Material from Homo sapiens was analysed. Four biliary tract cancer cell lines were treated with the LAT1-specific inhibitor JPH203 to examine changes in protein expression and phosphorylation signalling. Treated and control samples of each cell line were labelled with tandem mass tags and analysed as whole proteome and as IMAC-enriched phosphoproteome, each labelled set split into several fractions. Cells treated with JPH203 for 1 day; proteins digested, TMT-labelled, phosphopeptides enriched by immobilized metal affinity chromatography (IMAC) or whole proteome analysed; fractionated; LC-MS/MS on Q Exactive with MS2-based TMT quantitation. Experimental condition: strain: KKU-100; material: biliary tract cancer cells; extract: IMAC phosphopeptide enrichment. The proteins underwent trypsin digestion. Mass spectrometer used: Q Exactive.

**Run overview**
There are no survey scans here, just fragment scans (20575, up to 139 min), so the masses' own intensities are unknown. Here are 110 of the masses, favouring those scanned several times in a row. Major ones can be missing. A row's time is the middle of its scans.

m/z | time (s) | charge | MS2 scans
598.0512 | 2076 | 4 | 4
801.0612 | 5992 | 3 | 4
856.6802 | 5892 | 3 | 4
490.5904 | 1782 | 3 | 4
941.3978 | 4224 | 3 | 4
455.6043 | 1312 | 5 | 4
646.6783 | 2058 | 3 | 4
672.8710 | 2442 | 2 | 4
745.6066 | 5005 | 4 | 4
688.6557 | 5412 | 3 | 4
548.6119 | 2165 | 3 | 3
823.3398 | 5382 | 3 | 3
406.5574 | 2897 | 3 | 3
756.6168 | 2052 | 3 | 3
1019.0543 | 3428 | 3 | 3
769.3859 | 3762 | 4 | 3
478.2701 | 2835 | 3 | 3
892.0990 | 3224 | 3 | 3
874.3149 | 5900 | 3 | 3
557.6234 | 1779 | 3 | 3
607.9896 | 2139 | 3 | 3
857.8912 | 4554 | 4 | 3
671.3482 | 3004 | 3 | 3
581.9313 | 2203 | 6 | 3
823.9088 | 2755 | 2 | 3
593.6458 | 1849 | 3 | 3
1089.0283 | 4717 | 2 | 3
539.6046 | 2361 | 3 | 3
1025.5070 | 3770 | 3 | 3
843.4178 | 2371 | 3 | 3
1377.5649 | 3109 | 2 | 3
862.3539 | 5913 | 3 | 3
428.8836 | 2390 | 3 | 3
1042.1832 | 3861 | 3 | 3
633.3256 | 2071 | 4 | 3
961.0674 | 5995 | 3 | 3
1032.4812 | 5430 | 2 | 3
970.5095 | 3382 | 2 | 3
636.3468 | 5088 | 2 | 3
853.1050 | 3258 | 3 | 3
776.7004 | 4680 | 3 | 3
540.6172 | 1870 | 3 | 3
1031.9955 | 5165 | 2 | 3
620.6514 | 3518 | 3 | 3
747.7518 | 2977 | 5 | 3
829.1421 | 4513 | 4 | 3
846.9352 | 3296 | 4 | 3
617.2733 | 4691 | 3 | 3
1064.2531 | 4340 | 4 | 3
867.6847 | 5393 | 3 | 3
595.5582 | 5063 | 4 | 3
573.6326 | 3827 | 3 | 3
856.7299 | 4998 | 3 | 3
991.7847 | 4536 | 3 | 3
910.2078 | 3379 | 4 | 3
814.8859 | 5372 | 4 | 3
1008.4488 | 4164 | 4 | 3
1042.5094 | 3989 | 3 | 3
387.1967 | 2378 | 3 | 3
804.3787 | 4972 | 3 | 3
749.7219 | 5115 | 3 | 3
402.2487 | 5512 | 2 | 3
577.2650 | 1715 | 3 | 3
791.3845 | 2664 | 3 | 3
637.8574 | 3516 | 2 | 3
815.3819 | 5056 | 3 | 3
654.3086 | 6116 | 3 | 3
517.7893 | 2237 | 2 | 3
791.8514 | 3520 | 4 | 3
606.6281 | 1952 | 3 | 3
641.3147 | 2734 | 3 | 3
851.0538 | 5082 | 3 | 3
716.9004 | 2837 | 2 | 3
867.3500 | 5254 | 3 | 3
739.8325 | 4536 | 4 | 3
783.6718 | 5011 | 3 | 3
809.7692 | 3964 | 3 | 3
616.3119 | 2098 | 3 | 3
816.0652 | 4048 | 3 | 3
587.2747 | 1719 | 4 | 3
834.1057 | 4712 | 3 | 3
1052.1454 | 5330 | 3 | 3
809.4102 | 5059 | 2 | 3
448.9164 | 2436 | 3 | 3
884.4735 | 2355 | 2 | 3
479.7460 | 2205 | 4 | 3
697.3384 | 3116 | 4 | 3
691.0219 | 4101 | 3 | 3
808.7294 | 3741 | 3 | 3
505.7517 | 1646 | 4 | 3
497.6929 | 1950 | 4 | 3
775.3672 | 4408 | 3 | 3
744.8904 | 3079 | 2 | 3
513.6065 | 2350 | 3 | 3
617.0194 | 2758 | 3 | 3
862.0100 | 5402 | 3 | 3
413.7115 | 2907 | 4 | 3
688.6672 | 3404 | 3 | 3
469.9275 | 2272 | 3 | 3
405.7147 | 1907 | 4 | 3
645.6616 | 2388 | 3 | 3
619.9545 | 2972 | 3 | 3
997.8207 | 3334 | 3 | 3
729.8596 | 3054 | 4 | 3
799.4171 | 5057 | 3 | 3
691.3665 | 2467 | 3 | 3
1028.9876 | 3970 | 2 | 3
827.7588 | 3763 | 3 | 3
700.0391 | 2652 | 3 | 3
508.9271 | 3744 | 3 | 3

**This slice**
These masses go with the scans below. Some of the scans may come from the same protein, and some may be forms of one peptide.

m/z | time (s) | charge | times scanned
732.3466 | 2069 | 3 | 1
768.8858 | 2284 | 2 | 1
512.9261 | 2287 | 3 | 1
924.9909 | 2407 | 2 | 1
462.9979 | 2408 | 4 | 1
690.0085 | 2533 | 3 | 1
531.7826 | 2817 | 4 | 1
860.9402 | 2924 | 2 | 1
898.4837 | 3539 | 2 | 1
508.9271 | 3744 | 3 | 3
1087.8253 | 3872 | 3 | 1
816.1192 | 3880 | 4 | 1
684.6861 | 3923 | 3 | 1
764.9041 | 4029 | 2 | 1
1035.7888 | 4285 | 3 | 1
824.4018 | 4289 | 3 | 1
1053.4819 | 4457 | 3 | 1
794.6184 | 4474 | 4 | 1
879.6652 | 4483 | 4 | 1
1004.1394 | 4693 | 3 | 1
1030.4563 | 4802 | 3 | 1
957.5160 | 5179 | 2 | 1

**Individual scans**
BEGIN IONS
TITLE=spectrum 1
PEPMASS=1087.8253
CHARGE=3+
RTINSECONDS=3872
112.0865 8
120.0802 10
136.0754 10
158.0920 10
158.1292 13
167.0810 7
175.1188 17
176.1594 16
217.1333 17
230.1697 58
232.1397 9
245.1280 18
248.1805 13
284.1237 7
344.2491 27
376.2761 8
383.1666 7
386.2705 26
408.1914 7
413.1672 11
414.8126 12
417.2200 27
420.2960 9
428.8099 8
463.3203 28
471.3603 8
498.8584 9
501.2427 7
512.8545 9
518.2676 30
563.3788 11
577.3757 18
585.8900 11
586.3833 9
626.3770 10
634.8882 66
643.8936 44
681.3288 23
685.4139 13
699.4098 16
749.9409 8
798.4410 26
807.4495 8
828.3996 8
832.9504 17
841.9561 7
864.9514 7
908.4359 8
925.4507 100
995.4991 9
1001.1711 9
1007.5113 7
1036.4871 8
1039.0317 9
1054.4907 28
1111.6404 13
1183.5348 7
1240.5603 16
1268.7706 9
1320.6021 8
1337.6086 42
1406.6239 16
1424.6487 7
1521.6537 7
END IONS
Peptide call: (+229.16)-RLK(+229.16)S(+79.97)VEDEM(+15.99)DS(+79.97)PGEEPFYTGQGR
Estimated probability: 0.99
Peak identities:
- imm(R-NH3), 112.0865
- imm(F), 120.0802
- imm(Y), 136.0754
- y1-NH3, 158.0920
- y1, 175.1188
- PF-CO internal, 217.1333
- whole tag, 230.1697
- y2, 232.1397
- PF internal, 245.1280
- PGE internal, 284.1237
- b1, 386.2705
- PFY internal, 408.1914
- PGEE internal, 413.1672
- y4, 417.2200
- b3-NH3++, 420.2960
- b3++, 428.8099
- b4-H3PO4++, 463.3203
- a2, 471.3603
- y5-NH3, 501.2427
- b5-H3PO4++, 512.8545
- y5, 518.2676
- b6-H3PO4++, 577.3757
- b7-H3PO4++, 634.8882
- y6, 681.3288
- b8-H3PO4++, 699.4098
- y7, 828.3996
- y8, 925.4507
- y9-H2O, 1036.4871
- y9, 1054.4907
- y10, 1183.5348
- y11, 1240.5603
- b7-H3PO4, 1268.7706
- y12, 1337.6086
- y13-H3PO4, 1406.6239
- y14-H3PO4, 1521.6537

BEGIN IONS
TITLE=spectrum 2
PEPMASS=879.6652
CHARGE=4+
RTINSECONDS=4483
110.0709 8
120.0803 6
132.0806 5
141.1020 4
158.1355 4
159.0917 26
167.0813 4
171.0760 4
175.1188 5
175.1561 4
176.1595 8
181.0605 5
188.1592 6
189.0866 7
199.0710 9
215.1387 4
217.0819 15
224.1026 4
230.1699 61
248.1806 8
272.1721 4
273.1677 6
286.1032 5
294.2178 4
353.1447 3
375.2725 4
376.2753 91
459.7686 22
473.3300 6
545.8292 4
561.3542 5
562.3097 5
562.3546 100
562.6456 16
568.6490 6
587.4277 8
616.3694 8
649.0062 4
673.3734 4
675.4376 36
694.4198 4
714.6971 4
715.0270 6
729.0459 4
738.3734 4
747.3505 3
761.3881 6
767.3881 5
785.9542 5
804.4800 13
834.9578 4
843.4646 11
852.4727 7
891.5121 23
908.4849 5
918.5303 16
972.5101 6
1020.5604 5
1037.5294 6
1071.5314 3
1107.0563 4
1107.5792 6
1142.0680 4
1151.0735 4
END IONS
Peptide call: (+229.16)-K(+229.16)SEDSLLRNS(+79.97)DEEES(+79.97)ASESELWK(+229.16)
Estimated probability: 0.80
Alternative assignments: (+229.16)-K(+229.16)SEDSLLRNS(+79.97)DEEESAS(+79.97)ESELWK(+229.16) (confidence 0.15)
Peak identities under the best match:
- imm(W), 159.0917
- SE-CO internal, 189.0866
- SE-H2O internal, 199.0710
- SE internal, 217.0819
- whole tag, 230.1699
- y2-NH3++, 273.1677
- b1++, 294.2178
- y1, 376.2753
- b4++, 459.7686
- y2, 562.3546
- b1, 587.4277
- b7++, 616.3694
- y3, 675.4376
- b8++, 694.4198
- b10-H3PO4++, 785.9542
- y4, 804.4800
- b11-H3PO4++, 843.4646
- y5, 891.5121
- b4, 918.5303
- b13-H3PO4++, 972.5101
- y6, 1020.5604
- y7, 1107.5792

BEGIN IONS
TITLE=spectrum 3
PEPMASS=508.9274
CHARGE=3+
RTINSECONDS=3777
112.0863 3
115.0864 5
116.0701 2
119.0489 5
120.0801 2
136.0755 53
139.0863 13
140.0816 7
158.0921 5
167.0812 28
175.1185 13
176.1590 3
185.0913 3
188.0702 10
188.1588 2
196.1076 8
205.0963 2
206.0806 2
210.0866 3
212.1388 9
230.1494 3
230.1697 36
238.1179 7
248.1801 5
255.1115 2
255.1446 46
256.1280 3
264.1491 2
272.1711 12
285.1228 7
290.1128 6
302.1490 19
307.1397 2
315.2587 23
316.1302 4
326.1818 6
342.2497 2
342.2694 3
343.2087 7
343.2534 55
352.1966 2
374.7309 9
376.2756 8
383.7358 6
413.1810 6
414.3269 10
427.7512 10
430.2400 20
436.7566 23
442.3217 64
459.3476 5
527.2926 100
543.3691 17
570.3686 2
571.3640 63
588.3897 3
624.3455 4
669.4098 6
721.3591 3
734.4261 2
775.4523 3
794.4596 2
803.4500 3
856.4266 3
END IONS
Peptide call: (+229.16)-IVEYS(+79.97)PPSAPR
Estimated probability: 0.99
Peak identities:
- imm(R-NH3), 112.0863
- imm(Y), 136.0755
- y1-NH3, 158.0921
- PS-H2O internal, 167.0812
- y1, 175.1185
- PS internal, 185.0913
- whole tag, 230.1697
- PSA-H2O internal, 238.1179
- y2-NH3, 255.1446
- PSA internal, 256.1280
- y5++, 264.1491
- y2, 272.1711
- a1, 315.2587
- y3-NH3, 326.1818
- y3, 343.2087
- b1, 343.2534
- a2, 414.3269
- y4, 430.2400
- b2, 442.3217
- y5, 527.2926
- a3, 543.3691
- b3, 571.3640
- y6, 624.3455
- b4, 734.4261
- b5-H3PO4, 803.4500
- y8-H3PO4, 856.4266

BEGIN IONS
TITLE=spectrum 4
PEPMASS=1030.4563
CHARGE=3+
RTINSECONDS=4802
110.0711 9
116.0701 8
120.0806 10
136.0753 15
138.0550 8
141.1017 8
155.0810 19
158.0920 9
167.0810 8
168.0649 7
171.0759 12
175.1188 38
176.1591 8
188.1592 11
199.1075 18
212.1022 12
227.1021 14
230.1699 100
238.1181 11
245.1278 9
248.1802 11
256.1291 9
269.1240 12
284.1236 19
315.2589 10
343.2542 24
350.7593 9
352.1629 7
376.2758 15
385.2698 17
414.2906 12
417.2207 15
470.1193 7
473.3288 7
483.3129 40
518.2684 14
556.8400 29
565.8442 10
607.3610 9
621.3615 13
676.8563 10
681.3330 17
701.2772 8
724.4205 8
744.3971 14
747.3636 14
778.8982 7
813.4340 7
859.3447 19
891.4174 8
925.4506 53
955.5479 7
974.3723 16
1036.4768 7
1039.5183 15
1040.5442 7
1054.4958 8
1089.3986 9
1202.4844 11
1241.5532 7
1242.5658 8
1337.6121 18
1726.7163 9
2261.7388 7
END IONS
Against scan 1, the neutral mass is about 172.11 Da lighter. Recurring here: scan 1's y1, y4, y5, y6, y8, y9 and y12.
Peptide call: (+229.16)-LK(+229.16)S(+79.97)VEDEMDS(+79.97)PGEEPFYTGQGR
Estimated probability: 0.99
Peak identities:
- imm(F), 120.0806
- imm(Y), 136.0753
- y1-NH3, 158.0920
- y1, 175.1188
- whole tag, 230.1699
- PGE internal, 284.1236
- a1, 315.2589
- b1, 343.2542
- b2++, 350.7593
- b3-H3PO4++, 385.2698
- y4, 417.2207
- y5, 518.2684
- b6-H3PO4++, 556.8400
- b7-H3PO4++, 621.3615
- y6, 681.3330
- b9-H3PO4++, 744.3971
- y8, 925.4506
- y9-H2O, 1036.4768
- y9, 1054.4958
- y12, 1337.6121

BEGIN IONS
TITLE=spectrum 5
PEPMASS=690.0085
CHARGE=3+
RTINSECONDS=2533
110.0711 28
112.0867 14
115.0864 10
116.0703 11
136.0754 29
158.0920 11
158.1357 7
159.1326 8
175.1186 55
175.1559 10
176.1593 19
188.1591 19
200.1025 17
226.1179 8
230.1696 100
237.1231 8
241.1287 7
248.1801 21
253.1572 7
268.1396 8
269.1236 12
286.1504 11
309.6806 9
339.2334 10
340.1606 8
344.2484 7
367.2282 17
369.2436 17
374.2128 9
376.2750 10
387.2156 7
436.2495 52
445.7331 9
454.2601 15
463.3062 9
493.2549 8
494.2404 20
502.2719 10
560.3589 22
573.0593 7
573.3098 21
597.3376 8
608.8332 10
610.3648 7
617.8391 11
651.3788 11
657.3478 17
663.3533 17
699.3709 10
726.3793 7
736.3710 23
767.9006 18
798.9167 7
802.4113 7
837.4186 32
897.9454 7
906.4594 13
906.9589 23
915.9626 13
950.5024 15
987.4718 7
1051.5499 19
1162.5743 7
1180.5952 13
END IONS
Peptide call: (+229.16)-HS(+79.97)PTRETLTYAQAQR
Estimated probability: 0.85
Alternative assignments: (+229.16)-HSPT(+79.97)RETLTYAQAQR (confidence 0.10)
Peak identities under the best match:
- imm(H), 110.0711
- imm(R-NH3), 112.0867
- imm(Y), 136.0754
- y1-NH3, 158.0920
- y1, 175.1186
- AQ internal, 200.1025
- whole tag, 230.1696
- y2-NH3, 286.1504
- a1, 339.2334
- b1, 367.2282
- y3, 374.2128
- b2-H3PO4, 436.2495
- y4, 502.2719
- y5, 573.3098
- b9-H3PO4++, 617.8391
- p-H3PO4+++, 657.3478
- b10-H3PO4++, 699.3709
- y6, 736.3710
- y13++, 767.9006
- b12-H3PO4++, 798.9167
- y14-H3PO4++, 802.4113
- y7, 837.4186
- y8, 950.5024
- y9, 1051.5499
- y10-H2O, 1162.5743
- y10, 1180.5952

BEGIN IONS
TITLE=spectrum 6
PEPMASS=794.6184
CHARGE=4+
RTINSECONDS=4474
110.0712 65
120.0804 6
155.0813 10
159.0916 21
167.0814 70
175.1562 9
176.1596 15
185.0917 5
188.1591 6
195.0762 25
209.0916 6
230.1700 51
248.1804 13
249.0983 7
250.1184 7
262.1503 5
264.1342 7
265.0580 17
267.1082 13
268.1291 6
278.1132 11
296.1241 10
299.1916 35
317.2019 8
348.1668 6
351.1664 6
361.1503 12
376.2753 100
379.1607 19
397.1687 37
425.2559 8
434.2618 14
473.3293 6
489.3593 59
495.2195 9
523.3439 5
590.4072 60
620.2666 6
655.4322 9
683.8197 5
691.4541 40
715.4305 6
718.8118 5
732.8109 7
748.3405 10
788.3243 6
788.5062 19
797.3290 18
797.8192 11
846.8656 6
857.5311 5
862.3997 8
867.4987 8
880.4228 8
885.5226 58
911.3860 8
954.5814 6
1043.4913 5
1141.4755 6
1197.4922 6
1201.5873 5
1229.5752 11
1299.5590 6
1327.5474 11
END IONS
Peptide call: (+229.16)-S(+79.97)PGSGSQSSGWHEVEPGM(+15.99)PS(+79.97)PTTLK(+229.16) via the M+1 peak
Estimated probability: 0.95
Peak identities:
- imm(H), 110.0712
- PG internal, 155.0813
- imm(W), 159.0916
- whole tag, 230.1700
- HE-H2O internal, 249.0983
- PS(+79.97) internal, 265.0580
- HE internal, 267.1082
- y1, 376.2753
- b1, 397.1687
- y2, 489.3593
- HEVE internal, 495.2195
- y3, 590.4072
- b4-H2O, 620.2666
- b12-H3PO4++, 683.8197
- y4, 691.4541
- b12++, 732.8109
- b13-H3PO4++, 748.3405
- b13-H2O++, 788.3243
- y5, 788.5062
- b13++, 797.3290
- b14++, 846.8656
- y6-H3PO4, 857.5311
- b15-H3PO4++, 862.3997
- b15++, 911.3860
- y7-H3PO4, 954.5814
- b10-H3PO4, 1043.4913
- b10, 1141.4755
- b11-H3PO4, 1229.5752
- a11, 1299.5590
- b11, 1327.5474

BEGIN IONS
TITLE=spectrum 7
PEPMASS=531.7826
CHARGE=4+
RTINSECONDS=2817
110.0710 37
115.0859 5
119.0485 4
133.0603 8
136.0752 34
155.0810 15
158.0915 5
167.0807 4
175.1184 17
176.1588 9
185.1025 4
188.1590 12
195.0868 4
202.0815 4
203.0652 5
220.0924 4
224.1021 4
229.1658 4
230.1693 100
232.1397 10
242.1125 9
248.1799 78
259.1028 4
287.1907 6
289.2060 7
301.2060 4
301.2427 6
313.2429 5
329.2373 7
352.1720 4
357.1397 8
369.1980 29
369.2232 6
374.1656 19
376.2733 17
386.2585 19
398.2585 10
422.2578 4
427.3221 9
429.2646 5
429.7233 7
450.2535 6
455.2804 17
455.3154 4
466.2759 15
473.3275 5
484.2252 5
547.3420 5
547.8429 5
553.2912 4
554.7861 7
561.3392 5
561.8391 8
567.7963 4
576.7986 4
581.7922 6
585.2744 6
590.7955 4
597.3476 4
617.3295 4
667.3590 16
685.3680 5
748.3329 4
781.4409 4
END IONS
Peptide call: none found

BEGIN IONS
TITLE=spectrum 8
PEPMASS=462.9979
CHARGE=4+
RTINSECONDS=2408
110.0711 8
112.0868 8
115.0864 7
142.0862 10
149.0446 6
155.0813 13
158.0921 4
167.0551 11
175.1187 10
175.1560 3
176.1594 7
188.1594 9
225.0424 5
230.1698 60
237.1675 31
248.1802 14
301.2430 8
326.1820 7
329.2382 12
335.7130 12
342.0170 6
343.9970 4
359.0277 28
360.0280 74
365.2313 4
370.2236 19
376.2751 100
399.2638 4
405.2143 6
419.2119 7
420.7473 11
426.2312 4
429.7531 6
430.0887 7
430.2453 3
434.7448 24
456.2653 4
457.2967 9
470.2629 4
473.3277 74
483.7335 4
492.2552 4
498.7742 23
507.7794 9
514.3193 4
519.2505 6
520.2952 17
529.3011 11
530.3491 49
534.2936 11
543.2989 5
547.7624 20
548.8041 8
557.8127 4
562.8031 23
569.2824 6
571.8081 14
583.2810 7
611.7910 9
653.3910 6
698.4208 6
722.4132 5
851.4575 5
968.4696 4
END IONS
Peptide call: (+229.16)-VQGRS(+79.97)EAGAGPGPK(+229.16)
Estimated probability: 0.99
Peak identities:
- imm(R-NH3), 112.0868
- GP internal, 155.0813
- whole tag, 230.1698
- y2++, 237.1675
- a1, 301.2430
- b1, 329.2382
- b4++, 335.7130
- b5-H3PO4++, 370.2236
- y1, 376.2751
- b5++, 419.2119
- b6-H3PO4++, 434.7448
- b2, 457.2967
- b7-H3PO4++, 470.2629
- y2, 473.3277
- b6++, 483.7335
- b8-H3PO4++, 498.7742
- b3, 514.3193
- b7++, 519.2505
- y3, 530.3491
- b9-H3PO4++, 534.2936
- b8++, 547.7624
- b10-H3PO4++, 562.8031
- b9++, 583.2810
- b10++, 611.7910
- b4-NH3, 653.3910

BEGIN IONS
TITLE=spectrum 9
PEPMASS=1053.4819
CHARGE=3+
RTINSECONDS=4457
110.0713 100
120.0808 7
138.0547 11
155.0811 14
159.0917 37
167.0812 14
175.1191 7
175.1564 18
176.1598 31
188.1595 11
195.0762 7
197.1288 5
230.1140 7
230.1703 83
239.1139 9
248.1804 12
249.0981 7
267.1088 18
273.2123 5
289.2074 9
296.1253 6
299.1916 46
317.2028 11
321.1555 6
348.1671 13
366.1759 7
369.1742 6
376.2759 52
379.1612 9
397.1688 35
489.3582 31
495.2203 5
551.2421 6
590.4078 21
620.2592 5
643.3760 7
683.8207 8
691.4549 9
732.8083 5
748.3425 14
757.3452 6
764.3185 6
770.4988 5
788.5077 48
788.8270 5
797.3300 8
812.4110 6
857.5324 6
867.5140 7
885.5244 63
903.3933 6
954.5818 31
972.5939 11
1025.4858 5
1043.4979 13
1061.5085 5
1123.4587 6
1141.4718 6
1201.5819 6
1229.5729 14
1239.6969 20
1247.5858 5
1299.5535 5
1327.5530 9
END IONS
Peptide call: (+229.16)-S(+79.97)PGSGSQSSGWHEVEPGMPS(+79.97)PTTLK(+229.16)
Estimated probability: 0.99
Peak identities:
- imm(H), 110.0713
- PG internal, 155.0811
- imm(W), 159.0917
- whole tag, 230.1703
- HE-CO internal, 239.1139
- HE-H2O internal, 249.0981
- HE internal, 267.1088
- HEV-H2O internal, 348.1671
- HEV internal, 366.1759
- a1, 369.1742
- y1, 376.2759
- b1, 397.1688
- y2, 489.3582
- HEVE internal, 495.2203
- b3, 551.2421
- y3, 590.4078
- b4-H2O, 620.2592
- b12-H3PO4++, 683.8207
- y4, 691.4549
- b12++, 732.8083
- b13-H3PO4++, 748.3425
- b6-H2O, 764.3185
- y5-H2O, 770.4988
- y5, 788.5077
- b13++, 797.3300
- b7-H3PO4, 812.4110
- y6-H3PO4, 857.5324
- y7-H3PO4, 954.5818
- b10-H3PO4, 1043.4979
- b10-H2O, 1123.4587
- b10, 1141.4718
- b11-H3PO4, 1229.5729
- y10-H3PO4, 1239.6969
- a11, 1299.5535
- b11, 1327.5530

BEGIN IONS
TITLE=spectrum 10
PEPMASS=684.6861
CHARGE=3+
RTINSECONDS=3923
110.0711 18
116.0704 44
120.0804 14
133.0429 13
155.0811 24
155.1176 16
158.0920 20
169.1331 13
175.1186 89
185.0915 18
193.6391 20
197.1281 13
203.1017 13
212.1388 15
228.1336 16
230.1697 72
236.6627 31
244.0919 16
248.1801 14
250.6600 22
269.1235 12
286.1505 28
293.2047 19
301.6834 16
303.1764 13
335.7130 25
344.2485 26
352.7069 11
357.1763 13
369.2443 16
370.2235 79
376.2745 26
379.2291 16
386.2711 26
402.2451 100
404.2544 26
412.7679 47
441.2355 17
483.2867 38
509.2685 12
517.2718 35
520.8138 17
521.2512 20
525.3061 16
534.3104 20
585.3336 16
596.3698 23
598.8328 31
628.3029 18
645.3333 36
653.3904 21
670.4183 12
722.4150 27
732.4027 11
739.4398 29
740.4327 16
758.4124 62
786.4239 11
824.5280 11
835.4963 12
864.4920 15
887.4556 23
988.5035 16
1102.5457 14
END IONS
Peptide call: (+229.16)-RNLGS(+79.97)INTELQDVQR
Estimated probability: 0.99
Peak identities:
- y1-NH3, 158.0920
- y1, 175.1186
- b1++, 193.6391
- NL internal, 228.1336
- whole tag, 230.1697
- QD internal, 244.0919
- b2++, 250.6600
- y2-NH3, 286.1505
- y2, 303.1764
- b4++, 335.7130
- LQD internal, 357.1763
- b5-H3PO4++, 370.2235
- b1, 386.2711
- y3, 402.2451
- b2-NH3, 483.2867
- y4, 517.2718
- b8-H3PO4++, 534.3104
- b3-NH3, 596.3698
- b9-H3PO4++, 598.8328
- y5-NH3, 628.3029
- y5, 645.3333
- b4-NH3, 653.3904
- b4, 670.4183
- b5-H3PO4, 739.4398
- y6, 758.4124
- y7, 887.4556
- y8, 988.5035
- y9, 1102.5457

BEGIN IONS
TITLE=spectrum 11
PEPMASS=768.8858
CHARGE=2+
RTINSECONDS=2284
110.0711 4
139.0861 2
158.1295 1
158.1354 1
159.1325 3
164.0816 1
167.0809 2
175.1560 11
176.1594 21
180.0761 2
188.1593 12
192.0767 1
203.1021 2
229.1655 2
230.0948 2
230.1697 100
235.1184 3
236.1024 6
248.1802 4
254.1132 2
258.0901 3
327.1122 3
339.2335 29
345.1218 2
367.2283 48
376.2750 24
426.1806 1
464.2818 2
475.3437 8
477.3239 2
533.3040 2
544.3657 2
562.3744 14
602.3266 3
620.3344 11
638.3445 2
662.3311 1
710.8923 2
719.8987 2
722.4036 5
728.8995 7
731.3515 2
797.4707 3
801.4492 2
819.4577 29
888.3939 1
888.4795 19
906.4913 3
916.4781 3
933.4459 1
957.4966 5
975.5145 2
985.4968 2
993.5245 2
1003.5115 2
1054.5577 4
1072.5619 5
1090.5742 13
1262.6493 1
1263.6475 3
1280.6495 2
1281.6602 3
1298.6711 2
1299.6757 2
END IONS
Peptide call: (+229.16)-HPSS(+79.97)PC(+57.02)SVK(+229.16)
Estimated probability: 0.55
Alternative assignments: (+229.16)-HPS(+79.97)SPC(+57.02)SVK(+229.16) (confidence 0.40)
Peak identities under the best match:
- imm(H), 110.0711
- PC(+57.02)-CO internal, 230.0948
- whole tag, 230.1697
- PC(+57.02) internal, 258.0901
- PC(+57.02)S-H2O internal, 327.1122
- a1, 339.2335
- PC(+57.02)S internal, 345.1218
- b1, 367.2283
- y1, 376.2750
- b2, 464.2818
- y2, 475.3437
- b3-H2O, 533.3040
- y3-H2O, 544.3657
- y3, 562.3744
- b4-H3PO4, 620.3344
- p-H3PO4++, 719.8987
- y4, 722.4036
- y5-H2O, 801.4492
- y5, 819.4577
- y6-H3PO4, 888.4795
- y7-H3PO4, 975.5145
- y8-H3PO4, 1072.5619

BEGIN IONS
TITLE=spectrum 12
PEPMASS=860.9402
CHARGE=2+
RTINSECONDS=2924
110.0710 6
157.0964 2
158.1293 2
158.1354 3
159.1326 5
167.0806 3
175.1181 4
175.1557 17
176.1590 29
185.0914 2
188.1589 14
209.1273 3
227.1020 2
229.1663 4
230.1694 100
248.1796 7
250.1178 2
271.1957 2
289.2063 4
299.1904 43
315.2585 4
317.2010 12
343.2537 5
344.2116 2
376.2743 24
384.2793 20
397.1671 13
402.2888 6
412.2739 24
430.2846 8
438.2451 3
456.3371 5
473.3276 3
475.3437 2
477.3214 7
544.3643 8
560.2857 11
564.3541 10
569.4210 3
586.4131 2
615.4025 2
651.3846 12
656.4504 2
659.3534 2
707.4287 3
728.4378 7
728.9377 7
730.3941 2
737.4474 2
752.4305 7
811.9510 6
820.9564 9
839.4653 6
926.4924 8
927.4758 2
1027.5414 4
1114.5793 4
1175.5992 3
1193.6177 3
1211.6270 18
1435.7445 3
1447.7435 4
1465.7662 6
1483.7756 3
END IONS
Peptide call: (+229.16)-S(+79.97)LPSTSSTSSTK(+229.16)
Estimated probability: 0.99
Peak identities:
- whole tag, 230.1694
- y1, 376.2743
- b1, 397.1671
- b2-H3PO4, 412.2739
- y2, 477.3214
- y3, 564.3541
- y4, 651.3846
- y5, 752.4305
- p-H3PO4++, 811.9510
- y6, 839.4653
- y7, 926.4924
- y8, 1027.5414
- y9, 1114.5793
- y10-H2O, 1193.6177
- y10, 1211.6270

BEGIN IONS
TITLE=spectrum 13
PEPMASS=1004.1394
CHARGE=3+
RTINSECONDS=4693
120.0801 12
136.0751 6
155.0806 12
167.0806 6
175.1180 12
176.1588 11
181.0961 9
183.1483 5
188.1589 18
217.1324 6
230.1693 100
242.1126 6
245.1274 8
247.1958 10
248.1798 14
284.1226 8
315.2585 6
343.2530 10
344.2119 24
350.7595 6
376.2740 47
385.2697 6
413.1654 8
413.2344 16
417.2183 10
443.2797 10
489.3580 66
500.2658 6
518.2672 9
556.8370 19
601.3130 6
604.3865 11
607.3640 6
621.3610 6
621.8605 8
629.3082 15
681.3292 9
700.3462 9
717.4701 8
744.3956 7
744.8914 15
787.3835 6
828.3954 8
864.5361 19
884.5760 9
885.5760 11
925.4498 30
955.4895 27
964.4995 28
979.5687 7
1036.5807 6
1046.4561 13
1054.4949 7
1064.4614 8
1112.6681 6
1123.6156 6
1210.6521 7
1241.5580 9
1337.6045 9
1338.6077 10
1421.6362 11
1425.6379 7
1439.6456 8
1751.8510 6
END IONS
Peptide call: (+229.16)-LK(+229.16)S(+79.97)VEDEMDSPGEEPFYTGQGR via the M+1 peak
Estimated probability: 0.99
Peak identities:
- imm(F), 120.0801
- imm(Y), 136.0751
- y1, 175.1180
- whole tag, 230.1693
- SPG internal, 242.1126
- PGE internal, 284.1226
- a1, 315.2585
- b1, 343.2530
- b2++, 350.7595
- b3-H3PO4++, 385.2697
- PGEE internal, 413.1654
- y4, 417.2183
- y5, 518.2672
- b6-H3PO4++, 556.8370
- b7-H3PO4++, 621.3610
- b7-H3PO4++ isotope, 621.8605
- y6, 681.3292
- b9-H3PO4++, 744.3956
- b9-H3PO4++ isotope, 744.8914
- y7, 828.3954
- y8, 925.4498
- y9, 1054.4949
- b6-H3PO4, 1112.6681
- b6, 1210.6521
- y12, 1337.6045
- y12 isotope, 1338.6077

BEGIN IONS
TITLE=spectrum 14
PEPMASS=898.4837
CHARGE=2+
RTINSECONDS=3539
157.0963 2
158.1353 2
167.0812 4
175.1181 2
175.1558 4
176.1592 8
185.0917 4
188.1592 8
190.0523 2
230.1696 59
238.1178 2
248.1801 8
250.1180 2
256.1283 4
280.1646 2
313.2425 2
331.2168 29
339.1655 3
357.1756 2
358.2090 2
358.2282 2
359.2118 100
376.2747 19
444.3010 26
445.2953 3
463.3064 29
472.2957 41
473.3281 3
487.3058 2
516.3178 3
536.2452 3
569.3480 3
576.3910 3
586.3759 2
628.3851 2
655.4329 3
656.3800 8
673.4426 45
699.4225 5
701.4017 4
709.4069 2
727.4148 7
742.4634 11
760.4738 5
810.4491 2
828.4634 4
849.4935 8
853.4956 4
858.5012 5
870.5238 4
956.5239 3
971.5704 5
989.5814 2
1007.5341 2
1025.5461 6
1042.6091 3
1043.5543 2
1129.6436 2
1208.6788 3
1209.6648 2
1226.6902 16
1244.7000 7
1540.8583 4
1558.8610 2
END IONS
Peptide call: (+229.16)-EIPSATQS(+79.97)PISK(+229.16)
Estimated probability: 0.99
Peak identities:
- PS-CO internal, 157.0963
- PS-H2O internal, 167.0812
- PS internal, 185.0917
- whole tag, 230.1696
- PSA-H2O internal, 238.1178
- PSA internal, 256.1283
- a1, 331.2168
- PSAT internal, 357.1756
- b1, 359.2118
- y1, 376.2747
- a2, 444.3010
- y2-H2O, 445.2953
- y2, 463.3064
- b2, 472.2957
- b3, 569.3480
- y3, 576.3910
- a4, 628.3851
- y4-H2O, 655.4329
- b4, 656.3800
- y4, 673.4426
- a5, 699.4225
- b5-H2O, 709.4069
- b5, 727.4148
- y5-H3PO4, 742.4634
- b6-H2O, 810.4491
- b6, 828.4634
- p-H3PO4++, 849.4935
- y6-H3PO4, 870.5238
- b7, 956.5239
- y7-H3PO4, 971.5704
- b8-H3PO4, 1025.5461
- y8-H3PO4, 1042.6091
- y9-H3PO4, 1129.6436
- y10-H3PO4, 1226.6902

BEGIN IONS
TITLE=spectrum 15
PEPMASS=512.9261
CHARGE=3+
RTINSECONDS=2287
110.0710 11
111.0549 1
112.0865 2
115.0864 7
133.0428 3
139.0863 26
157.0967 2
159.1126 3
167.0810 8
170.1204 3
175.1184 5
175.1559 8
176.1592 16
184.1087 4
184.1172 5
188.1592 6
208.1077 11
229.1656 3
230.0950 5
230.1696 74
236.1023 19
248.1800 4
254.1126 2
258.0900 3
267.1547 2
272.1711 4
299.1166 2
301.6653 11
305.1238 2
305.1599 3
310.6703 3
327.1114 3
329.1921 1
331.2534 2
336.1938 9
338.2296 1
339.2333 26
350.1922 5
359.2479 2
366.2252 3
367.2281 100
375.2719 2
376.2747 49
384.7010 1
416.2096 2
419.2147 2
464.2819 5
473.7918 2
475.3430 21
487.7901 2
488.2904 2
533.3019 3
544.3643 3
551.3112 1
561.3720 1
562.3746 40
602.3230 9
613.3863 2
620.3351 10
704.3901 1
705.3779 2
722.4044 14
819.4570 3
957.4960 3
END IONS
Peptide call: (+229.16)-HPSS(+79.97)PC(+57.02)SVK(+229.16)
Estimated probability: 0.85
Alternative assignments: (+229.16)-HPS(+79.97)SPC(+57.02)SVK(+229.16) (confidence 0.10)
Peak identities under the best match:
- imm(H), 110.0710
- imm(C(cam)), 133.0428
- b1++, 184.1172
- PC(+57.02)-CO internal, 230.0950
- whole tag, 230.1696
- PC(+57.02) internal, 258.0900
- b3-H2O++, 267.1547
- b4-H3PO4++, 310.6703
- a1, 339.2333
- y1-NH3, 359.2479
- b1, 367.2281
- y1, 376.2747
- b2, 464.2819
- y2, 475.3430
- b3-H2O, 533.3019
- y3-H2O, 544.3643
- b3, 551.3112
- y3, 562.3746
- b4-H3PO4, 620.3351
- y4-H2O, 704.3901
- y4-NH3, 705.3779
- y4, 722.4044
- y5, 819.4570

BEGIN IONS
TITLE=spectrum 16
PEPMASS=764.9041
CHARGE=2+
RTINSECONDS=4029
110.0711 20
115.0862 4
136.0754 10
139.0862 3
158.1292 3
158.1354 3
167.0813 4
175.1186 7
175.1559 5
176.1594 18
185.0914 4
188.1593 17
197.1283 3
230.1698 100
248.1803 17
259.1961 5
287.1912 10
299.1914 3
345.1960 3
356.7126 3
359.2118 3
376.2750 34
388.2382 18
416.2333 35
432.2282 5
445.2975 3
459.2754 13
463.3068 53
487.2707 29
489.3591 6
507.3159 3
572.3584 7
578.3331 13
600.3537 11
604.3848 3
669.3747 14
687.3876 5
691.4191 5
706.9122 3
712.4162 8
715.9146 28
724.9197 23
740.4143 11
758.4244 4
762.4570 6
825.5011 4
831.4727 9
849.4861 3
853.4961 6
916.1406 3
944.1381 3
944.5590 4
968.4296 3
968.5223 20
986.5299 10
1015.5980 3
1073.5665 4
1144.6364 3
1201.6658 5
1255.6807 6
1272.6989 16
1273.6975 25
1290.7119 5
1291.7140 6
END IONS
Peptide call: (+229.16)-GEALS(+79.97)ALDSK(+229.16)
Estimated probability: 0.99
Peak identities:
- whole tag, 230.1698
- a1, 259.1961
- b1, 287.1912
- y1, 376.2750
- a2, 388.2382
- b2, 416.2333
- y2-H2O, 445.2975
- a3, 459.2754
- y2, 463.3068
- b3, 487.2707
- a4, 572.3584
- y3, 578.3331
- b4, 600.3537
- b5-H3PO4, 669.3747
- y4, 691.4191
- p-H3PO4++, 715.9146
- b6-H3PO4, 740.4143
- y5, 762.4570
- y6-H3PO4, 831.4727
- b7-H3PO4, 853.4961
- y7-H3PO4, 944.5590
- b8-H3PO4, 968.5223
- y8-H3PO4, 1015.5980
- y9-H3PO4, 1144.6364

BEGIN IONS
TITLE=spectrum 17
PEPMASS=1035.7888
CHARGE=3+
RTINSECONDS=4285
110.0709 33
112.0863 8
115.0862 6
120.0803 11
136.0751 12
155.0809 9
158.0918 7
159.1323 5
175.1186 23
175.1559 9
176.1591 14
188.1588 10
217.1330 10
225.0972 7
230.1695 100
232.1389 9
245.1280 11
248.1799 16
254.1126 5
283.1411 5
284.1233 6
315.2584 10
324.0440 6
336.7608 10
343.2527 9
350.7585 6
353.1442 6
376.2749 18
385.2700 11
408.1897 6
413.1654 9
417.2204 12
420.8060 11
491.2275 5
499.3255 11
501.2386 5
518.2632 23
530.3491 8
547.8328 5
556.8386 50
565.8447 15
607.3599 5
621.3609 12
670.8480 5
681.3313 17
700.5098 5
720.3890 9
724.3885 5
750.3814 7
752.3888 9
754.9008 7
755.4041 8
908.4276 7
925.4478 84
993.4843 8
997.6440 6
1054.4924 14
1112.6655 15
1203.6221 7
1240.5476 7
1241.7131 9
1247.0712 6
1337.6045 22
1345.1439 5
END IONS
Relative to scan 4, the neutral mass is about 16.00 Da heavier. Shared peaks include that scan's b2++, y1, y4, y5, y6, y8, y9 and y12.
Peptide call: (+229.16)-LK(+229.16)S(+79.97)VEDEM(+15.99)DS(+79.97)PGEEPFYTGQGR
Estimated probability: 0.99
Peak identities:
- imm(R-NH3), 112.0863
- imm(F), 120.0803
- imm(Y), 136.0751
- PG internal, 155.0809
- y1-NH3, 158.0918
- y1, 175.1186
- PF-CO internal, 217.1330
- whole tag, 230.1695
- y2, 232.1389
- PF internal, 245.1280
- PGE internal, 284.1233
- a1, 315.2584
- b1, 343.2527
- b2++, 350.7585
- b3-H3PO4++, 385.2700
- PFY internal, 408.1897
- PGEE internal, 413.1654
- y4, 417.2204
- b5-H3PO4++, 499.3255
- y5-NH3, 501.2386
- y5, 518.2632
- b6-H3PO4++, 556.8386
- b7-H3PO4++, 621.3609
- y6, 681.3313
- b2, 700.5098
- b9-H3PO4++, 752.3888
- y8-NH3, 908.4276
- y8, 925.4478
- b5-H3PO4, 997.6440
- y9, 1054.4924
- b6-H3PO4, 1112.6655
- y11, 1240.5476
- b7-H3PO4, 1241.7131
- y12, 1337.6045

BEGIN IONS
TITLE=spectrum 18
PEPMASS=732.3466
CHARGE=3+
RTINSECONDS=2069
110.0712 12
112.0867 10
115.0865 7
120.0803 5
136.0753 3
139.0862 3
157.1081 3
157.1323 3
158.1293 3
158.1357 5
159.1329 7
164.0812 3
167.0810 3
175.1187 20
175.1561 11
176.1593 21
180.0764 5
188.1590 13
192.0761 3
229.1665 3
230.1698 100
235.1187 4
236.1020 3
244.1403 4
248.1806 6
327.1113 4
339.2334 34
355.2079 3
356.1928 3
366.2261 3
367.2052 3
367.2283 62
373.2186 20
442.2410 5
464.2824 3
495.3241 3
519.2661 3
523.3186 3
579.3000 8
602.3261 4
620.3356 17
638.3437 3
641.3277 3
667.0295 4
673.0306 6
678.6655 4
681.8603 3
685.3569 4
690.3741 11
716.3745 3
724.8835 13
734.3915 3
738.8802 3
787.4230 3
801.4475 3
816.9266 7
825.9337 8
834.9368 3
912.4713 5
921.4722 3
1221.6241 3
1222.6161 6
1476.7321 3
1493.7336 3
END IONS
Peptide call: (+229.16)-HPSS(+79.97)PC(+57.02)SVK(+229.16)HS(+79.97)PTR
Estimated probability: 0.75
Alternative assignments: (+229.16)-HPSSPC(+57.02)S(+79.97)VK(+229.16)HS(+79.97)PTR (confidence 0.15); (+229.16)-HPS(+79.97)SPC(+57.02)SVK(+229.16)HS(+79.97)PTR (confidence 0.10)
Peak identities under the best match:
- imm(H), 110.0712
- imm(R-NH3), 112.0867
- y1-H2O, 157.1081
- y1, 175.1187
- whole tag, 230.1698
- a1, 339.2334
- y3-H2O, 355.2079
- y3-NH3, 356.1928
- b1, 367.2283
- y3, 373.2186
- y4-H3PO4, 442.2410
- b2, 464.2824
- a3, 523.3186
- y5-H3PO4, 579.3000
- b4-H3PO4, 620.3356
- y10-H3PO4++, 690.3741
- PC(+57.02)SVK(+229.16) internal, 801.4475

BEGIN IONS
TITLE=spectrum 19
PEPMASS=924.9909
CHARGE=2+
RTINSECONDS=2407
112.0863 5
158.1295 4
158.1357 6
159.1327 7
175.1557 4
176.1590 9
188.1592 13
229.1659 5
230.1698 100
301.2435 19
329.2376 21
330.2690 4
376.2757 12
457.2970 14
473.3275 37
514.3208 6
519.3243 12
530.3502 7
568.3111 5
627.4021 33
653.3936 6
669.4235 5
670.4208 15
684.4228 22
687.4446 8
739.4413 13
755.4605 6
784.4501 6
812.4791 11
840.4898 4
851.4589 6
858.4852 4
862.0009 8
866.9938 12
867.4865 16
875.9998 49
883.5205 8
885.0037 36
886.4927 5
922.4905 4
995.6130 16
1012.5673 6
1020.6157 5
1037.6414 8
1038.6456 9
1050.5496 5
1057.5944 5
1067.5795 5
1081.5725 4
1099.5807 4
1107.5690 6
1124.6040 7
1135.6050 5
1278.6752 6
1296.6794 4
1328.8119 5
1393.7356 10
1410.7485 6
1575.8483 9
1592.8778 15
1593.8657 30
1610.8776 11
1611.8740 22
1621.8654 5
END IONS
Same neutral mass as scan 8, at another charge and at about the same time. Shared peaks include scan 8's b1, b2, b3, y1, y2 and y3.
Peptide call: (+229.16)-VQGRS(+79.97)EAGAGPGPK(+229.16)
Estimated probability: 0.99
Peak identities:
- imm(R-NH3), 112.0863
- whole tag, 230.1698
- a1, 301.2435
- b1, 329.2376
- y1, 376.2757
- b2, 457.2970
- y2, 473.3275
- b3, 514.3208
- y3, 530.3502
- y4, 627.4021
- b4-NH3, 653.3936
- b4, 670.4208
- y5, 684.4228
- b5-H3PO4, 739.4413
- y6, 755.4605
- y7, 812.4791
- p-H3PO4++, 875.9998
- y8, 883.5205
- y9, 1012.5673
- b9-H3PO4, 1067.5795
- y10-H3PO4, 1081.5725
- b10-H3PO4, 1124.6040
- b12-H3PO4, 1278.6752

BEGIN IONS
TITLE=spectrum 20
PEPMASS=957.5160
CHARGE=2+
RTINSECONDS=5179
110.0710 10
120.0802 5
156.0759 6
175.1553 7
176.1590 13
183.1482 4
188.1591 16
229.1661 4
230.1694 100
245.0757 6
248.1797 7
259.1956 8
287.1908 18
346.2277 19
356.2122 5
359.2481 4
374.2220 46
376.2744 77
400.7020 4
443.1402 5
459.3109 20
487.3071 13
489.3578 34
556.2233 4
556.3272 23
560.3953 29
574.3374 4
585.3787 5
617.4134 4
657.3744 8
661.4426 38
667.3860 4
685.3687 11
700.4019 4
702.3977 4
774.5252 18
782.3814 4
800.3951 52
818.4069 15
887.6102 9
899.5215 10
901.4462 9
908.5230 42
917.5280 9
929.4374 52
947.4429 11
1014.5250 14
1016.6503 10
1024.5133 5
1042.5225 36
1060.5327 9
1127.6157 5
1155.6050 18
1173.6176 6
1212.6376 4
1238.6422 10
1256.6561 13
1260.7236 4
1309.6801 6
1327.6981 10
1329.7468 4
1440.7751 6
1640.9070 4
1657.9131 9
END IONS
Peptide call: (+229.16)-GSIS(+79.97)EDELITAIK(+229.16)
Estimated probability: 0.99
Peak identities:
- whole tag, 230.1694
- ED internal, 245.0757
- a1, 259.1956
- b1, 287.1908
- a2, 346.2277
- b2-H2O, 356.2122
- y1-NH3, 359.2481
- b2, 374.2220
- y1, 376.2744
- a3, 459.3109
- b3, 487.3071
- y2, 489.3578
- b4-H3PO4, 556.3272
- y3, 560.3953
- y4, 661.4426
- b5-H3PO4, 685.3687
- y5, 774.5252
- b6-H3PO4, 800.3951
- y6, 887.6102
- p-H3PO4++, 908.5230
- b7-H3PO4, 929.4374
- y7, 1016.6503
- b8-H3PO4, 1042.5225
- b9-H3PO4, 1155.6050
- b10-H3PO4, 1256.6561
- y9, 1260.7236
- b11-H3PO4, 1327.6981
- y10-H3PO4, 1329.7468
- b12-H3PO4, 1440.7751

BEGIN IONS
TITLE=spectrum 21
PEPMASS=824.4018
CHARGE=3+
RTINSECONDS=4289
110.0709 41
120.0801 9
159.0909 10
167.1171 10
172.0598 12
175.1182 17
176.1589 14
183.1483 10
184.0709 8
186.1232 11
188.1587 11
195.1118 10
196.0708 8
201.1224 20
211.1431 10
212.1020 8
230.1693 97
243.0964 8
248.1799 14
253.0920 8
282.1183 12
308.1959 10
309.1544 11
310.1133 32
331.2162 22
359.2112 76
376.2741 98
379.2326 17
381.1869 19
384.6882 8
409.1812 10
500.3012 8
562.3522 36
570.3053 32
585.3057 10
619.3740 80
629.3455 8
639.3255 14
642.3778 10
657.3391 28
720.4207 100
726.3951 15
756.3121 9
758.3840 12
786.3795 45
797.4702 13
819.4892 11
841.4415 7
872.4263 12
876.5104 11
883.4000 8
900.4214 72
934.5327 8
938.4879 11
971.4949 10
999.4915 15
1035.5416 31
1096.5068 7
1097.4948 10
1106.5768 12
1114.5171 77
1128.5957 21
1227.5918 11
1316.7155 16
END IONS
Peptide call: (+229.16)-EPNSENVDISS(+79.97)GGGVTGWK(+229.16)
Estimated probability: 0.50
Alternative assignments: (+229.16)-EPNSENVDIS(+79.97)SGGGVTGWK(+229.16) (confidence 0.50)
Peak identities under the best match:
- imm(W), 159.0909
- IS internal, 201.1224
- PN internal, 212.1020
- whole tag, 230.1693
- a1, 331.2162
- b1, 359.2112
- y1, 376.2741
- y2, 562.3522
- b3, 570.3053
- y3, 619.3740
- a4, 629.3455
- b4-H2O, 639.3255
- b4, 657.3391
- y4, 720.4207
- a5, 758.3840
- b5, 786.3795
- y5, 819.4892
- a6, 872.4263
- y6, 876.5104
- b6-NH3, 883.4000
- b6, 900.4214
- a7, 971.4949
- b7, 999.4915
- b8-H2O, 1096.5068
- b8-NH3, 1097.4948
- b8, 1114.5171
- b9, 1227.5918

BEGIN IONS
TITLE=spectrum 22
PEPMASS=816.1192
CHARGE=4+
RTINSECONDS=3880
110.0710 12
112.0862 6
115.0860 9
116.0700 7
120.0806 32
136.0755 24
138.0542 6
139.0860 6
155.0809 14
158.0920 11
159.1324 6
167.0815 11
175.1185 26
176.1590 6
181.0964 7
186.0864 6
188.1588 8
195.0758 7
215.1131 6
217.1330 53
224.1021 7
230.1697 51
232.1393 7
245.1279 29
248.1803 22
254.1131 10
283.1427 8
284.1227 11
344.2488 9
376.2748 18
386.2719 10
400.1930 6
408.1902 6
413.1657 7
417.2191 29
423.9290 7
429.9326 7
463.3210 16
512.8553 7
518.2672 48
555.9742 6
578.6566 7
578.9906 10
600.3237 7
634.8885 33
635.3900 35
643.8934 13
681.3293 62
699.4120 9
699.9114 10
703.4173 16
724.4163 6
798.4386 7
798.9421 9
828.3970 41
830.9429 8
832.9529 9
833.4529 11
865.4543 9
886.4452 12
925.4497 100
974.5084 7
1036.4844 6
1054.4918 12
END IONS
The same neutral mass as scan 1, at another charge and at about the same time. Recurring here: that scan's y1, y2, y4, y5, y6, y7, y8 and y9.
Peptide call: (+229.16)-RLK(+229.16)S(+79.97)VEDEM(+15.99)DS(+79.97)PGEEPFYTGQGR
Estimated probability: 0.99
Peak identities:
- imm(R-NH3), 112.0862
- imm(F), 120.0806
- imm(Y), 136.0755
- PG internal, 155.0809
- y1-NH3, 158.0920
- y1, 175.1185
- GQ internal, 186.0864
- y2-NH3, 215.1131
- PF-CO internal, 217.1330
- whole tag, 230.1697
- y2, 232.1393
- PF internal, 245.1279
- PGE internal, 284.1227
- b1, 386.2719
- y4-NH3, 400.1930
- PFY internal, 408.1902
- PGEE internal, 413.1657
- y4, 417.2191
- b4-H3PO4++, 463.3210
- b5-H3PO4++, 512.8553
- y5, 518.2672
- b7-H3PO4++, 634.8885
- b7-H3PO4++ isotope, 635.3900
- y6, 681.3293
- b8-H3PO4++, 699.4120
- b8-H3PO4++ isotope, 699.9114
- y7, 828.3970
- y8, 925.4497
- y9-H2O, 1036.4844
- y9, 1054.4918

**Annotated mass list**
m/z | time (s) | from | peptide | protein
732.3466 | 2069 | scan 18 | (+229.16)-HPSS(+79.97)PC(+57.02)SVK(+229.16)HS(+79.97)PTR (site uncertain) | BRD1
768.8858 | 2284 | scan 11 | (+229.16)-HPSS(+79.97)PC(+57.02)SVK(+229.16) (site uncertain) | BRD1
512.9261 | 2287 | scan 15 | (+229.16)-HPSS(+79.97)PC(+57.02)SVK(+229.16) (site uncertain) | BRD1
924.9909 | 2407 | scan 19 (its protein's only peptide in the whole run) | (+229.16)-VQGRS(+79.97)EAGAGPGPK(+229.16) | IMUP (rests on one peptide)
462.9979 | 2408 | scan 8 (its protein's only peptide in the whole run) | (+229.16)-VQGRS(+79.97)EAGAGPGPK(+229.16) | IMUP (rests on one peptide)
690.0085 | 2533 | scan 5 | (+229.16)-HS(+79.97)PTRETLTYAQAQR (site uncertain) | BRD1
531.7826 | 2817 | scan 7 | no label | -
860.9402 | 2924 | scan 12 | (+229.16)-S(+79.97)LPSTSSTSSTK(+229.16) | NFIA
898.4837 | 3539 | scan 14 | (+229.16)-EIPSATQS(+79.97)PISK(+229.16) | MYBBP1A
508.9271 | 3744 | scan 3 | (+229.16)-IVEYS(+79.97)PPSAPR | BRD1
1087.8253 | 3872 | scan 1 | (+229.16)-RLK(+229.16)S(+79.97)VEDEM(+15.99)DS(+79.97)PGEEPFYTGQGR | NFIA
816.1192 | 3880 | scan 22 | (+229.16)-RLK(+229.16)S(+79.97)VEDEM(+15.99)DS(+79.97)PGEEPFYTGQGR | NFIA
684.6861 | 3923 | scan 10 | (+229.16)-RNLGS(+79.97)INTELQDVQR | SEC22B
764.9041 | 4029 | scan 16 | (+229.16)-GEALS(+79.97)ALDSK(+229.16) | SEC22B
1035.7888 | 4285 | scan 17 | (+229.16)-LK(+229.16)S(+79.97)VEDEM(+15.99)DS(+79.97)PGEEPFYTGQGR | NFIA
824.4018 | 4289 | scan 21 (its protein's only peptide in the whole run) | (+229.16)-EPNSENVDISS(+79.97)GGGVTGWK(+229.16) (site uncertain) | RAB10 (rests on one peptide)
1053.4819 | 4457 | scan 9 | (+229.16)-S(+79.97)PGSGSQSSGWHEVEPGMPS(+79.97)PTTLK(+229.16) | NFIA
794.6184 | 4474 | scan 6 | (+229.16)-S(+79.97)PGSGSQSSGWHEVEPGM(+15.99)PS(+79.97)PTTLK(+229.16) via the M+1 peak | NFIA
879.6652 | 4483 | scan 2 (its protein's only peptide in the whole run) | (+229.16)-K(+229.16)SEDSLLRNS(+79.97)DEEES(+79.97)ASESELWK(+229.16) (site uncertain) | FRA10AC1 (rests on one peptide)
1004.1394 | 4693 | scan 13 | (+229.16)-LK(+229.16)S(+79.97)VEDEMDSPGEEPFYTGQGR via the M+1 peak | NFIA
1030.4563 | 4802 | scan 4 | (+229.16)-LK(+229.16)S(+79.97)VEDEMDS(+79.97)PGEEPFYTGQGR | NFIA
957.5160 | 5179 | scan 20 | (+229.16)-GSIS(+79.97)EDELITAIK(+229.16) | RTN1

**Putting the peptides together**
- Scans 1, 4, 6, 9, 12, 13, 17 and 22: 4 peptides of Nuclear factor 1 A-type (NFIA, Q12857). These scans cover residues 265-324 of its 509 residues.
- Scans 3, 5, 11, 15 and 18: 4 peptides of Bromodomain-containing protein 1 (BRD1, O95696). These scans cover residues 15-38 and 124-134 of its 1058 residues.
- Scans 10 and 16: 2 peptides of Vesicle-trafficking protein SEC22b (SEC22B, O75396). These scans cover residues 133-147 and 160-169 of its 215 residues.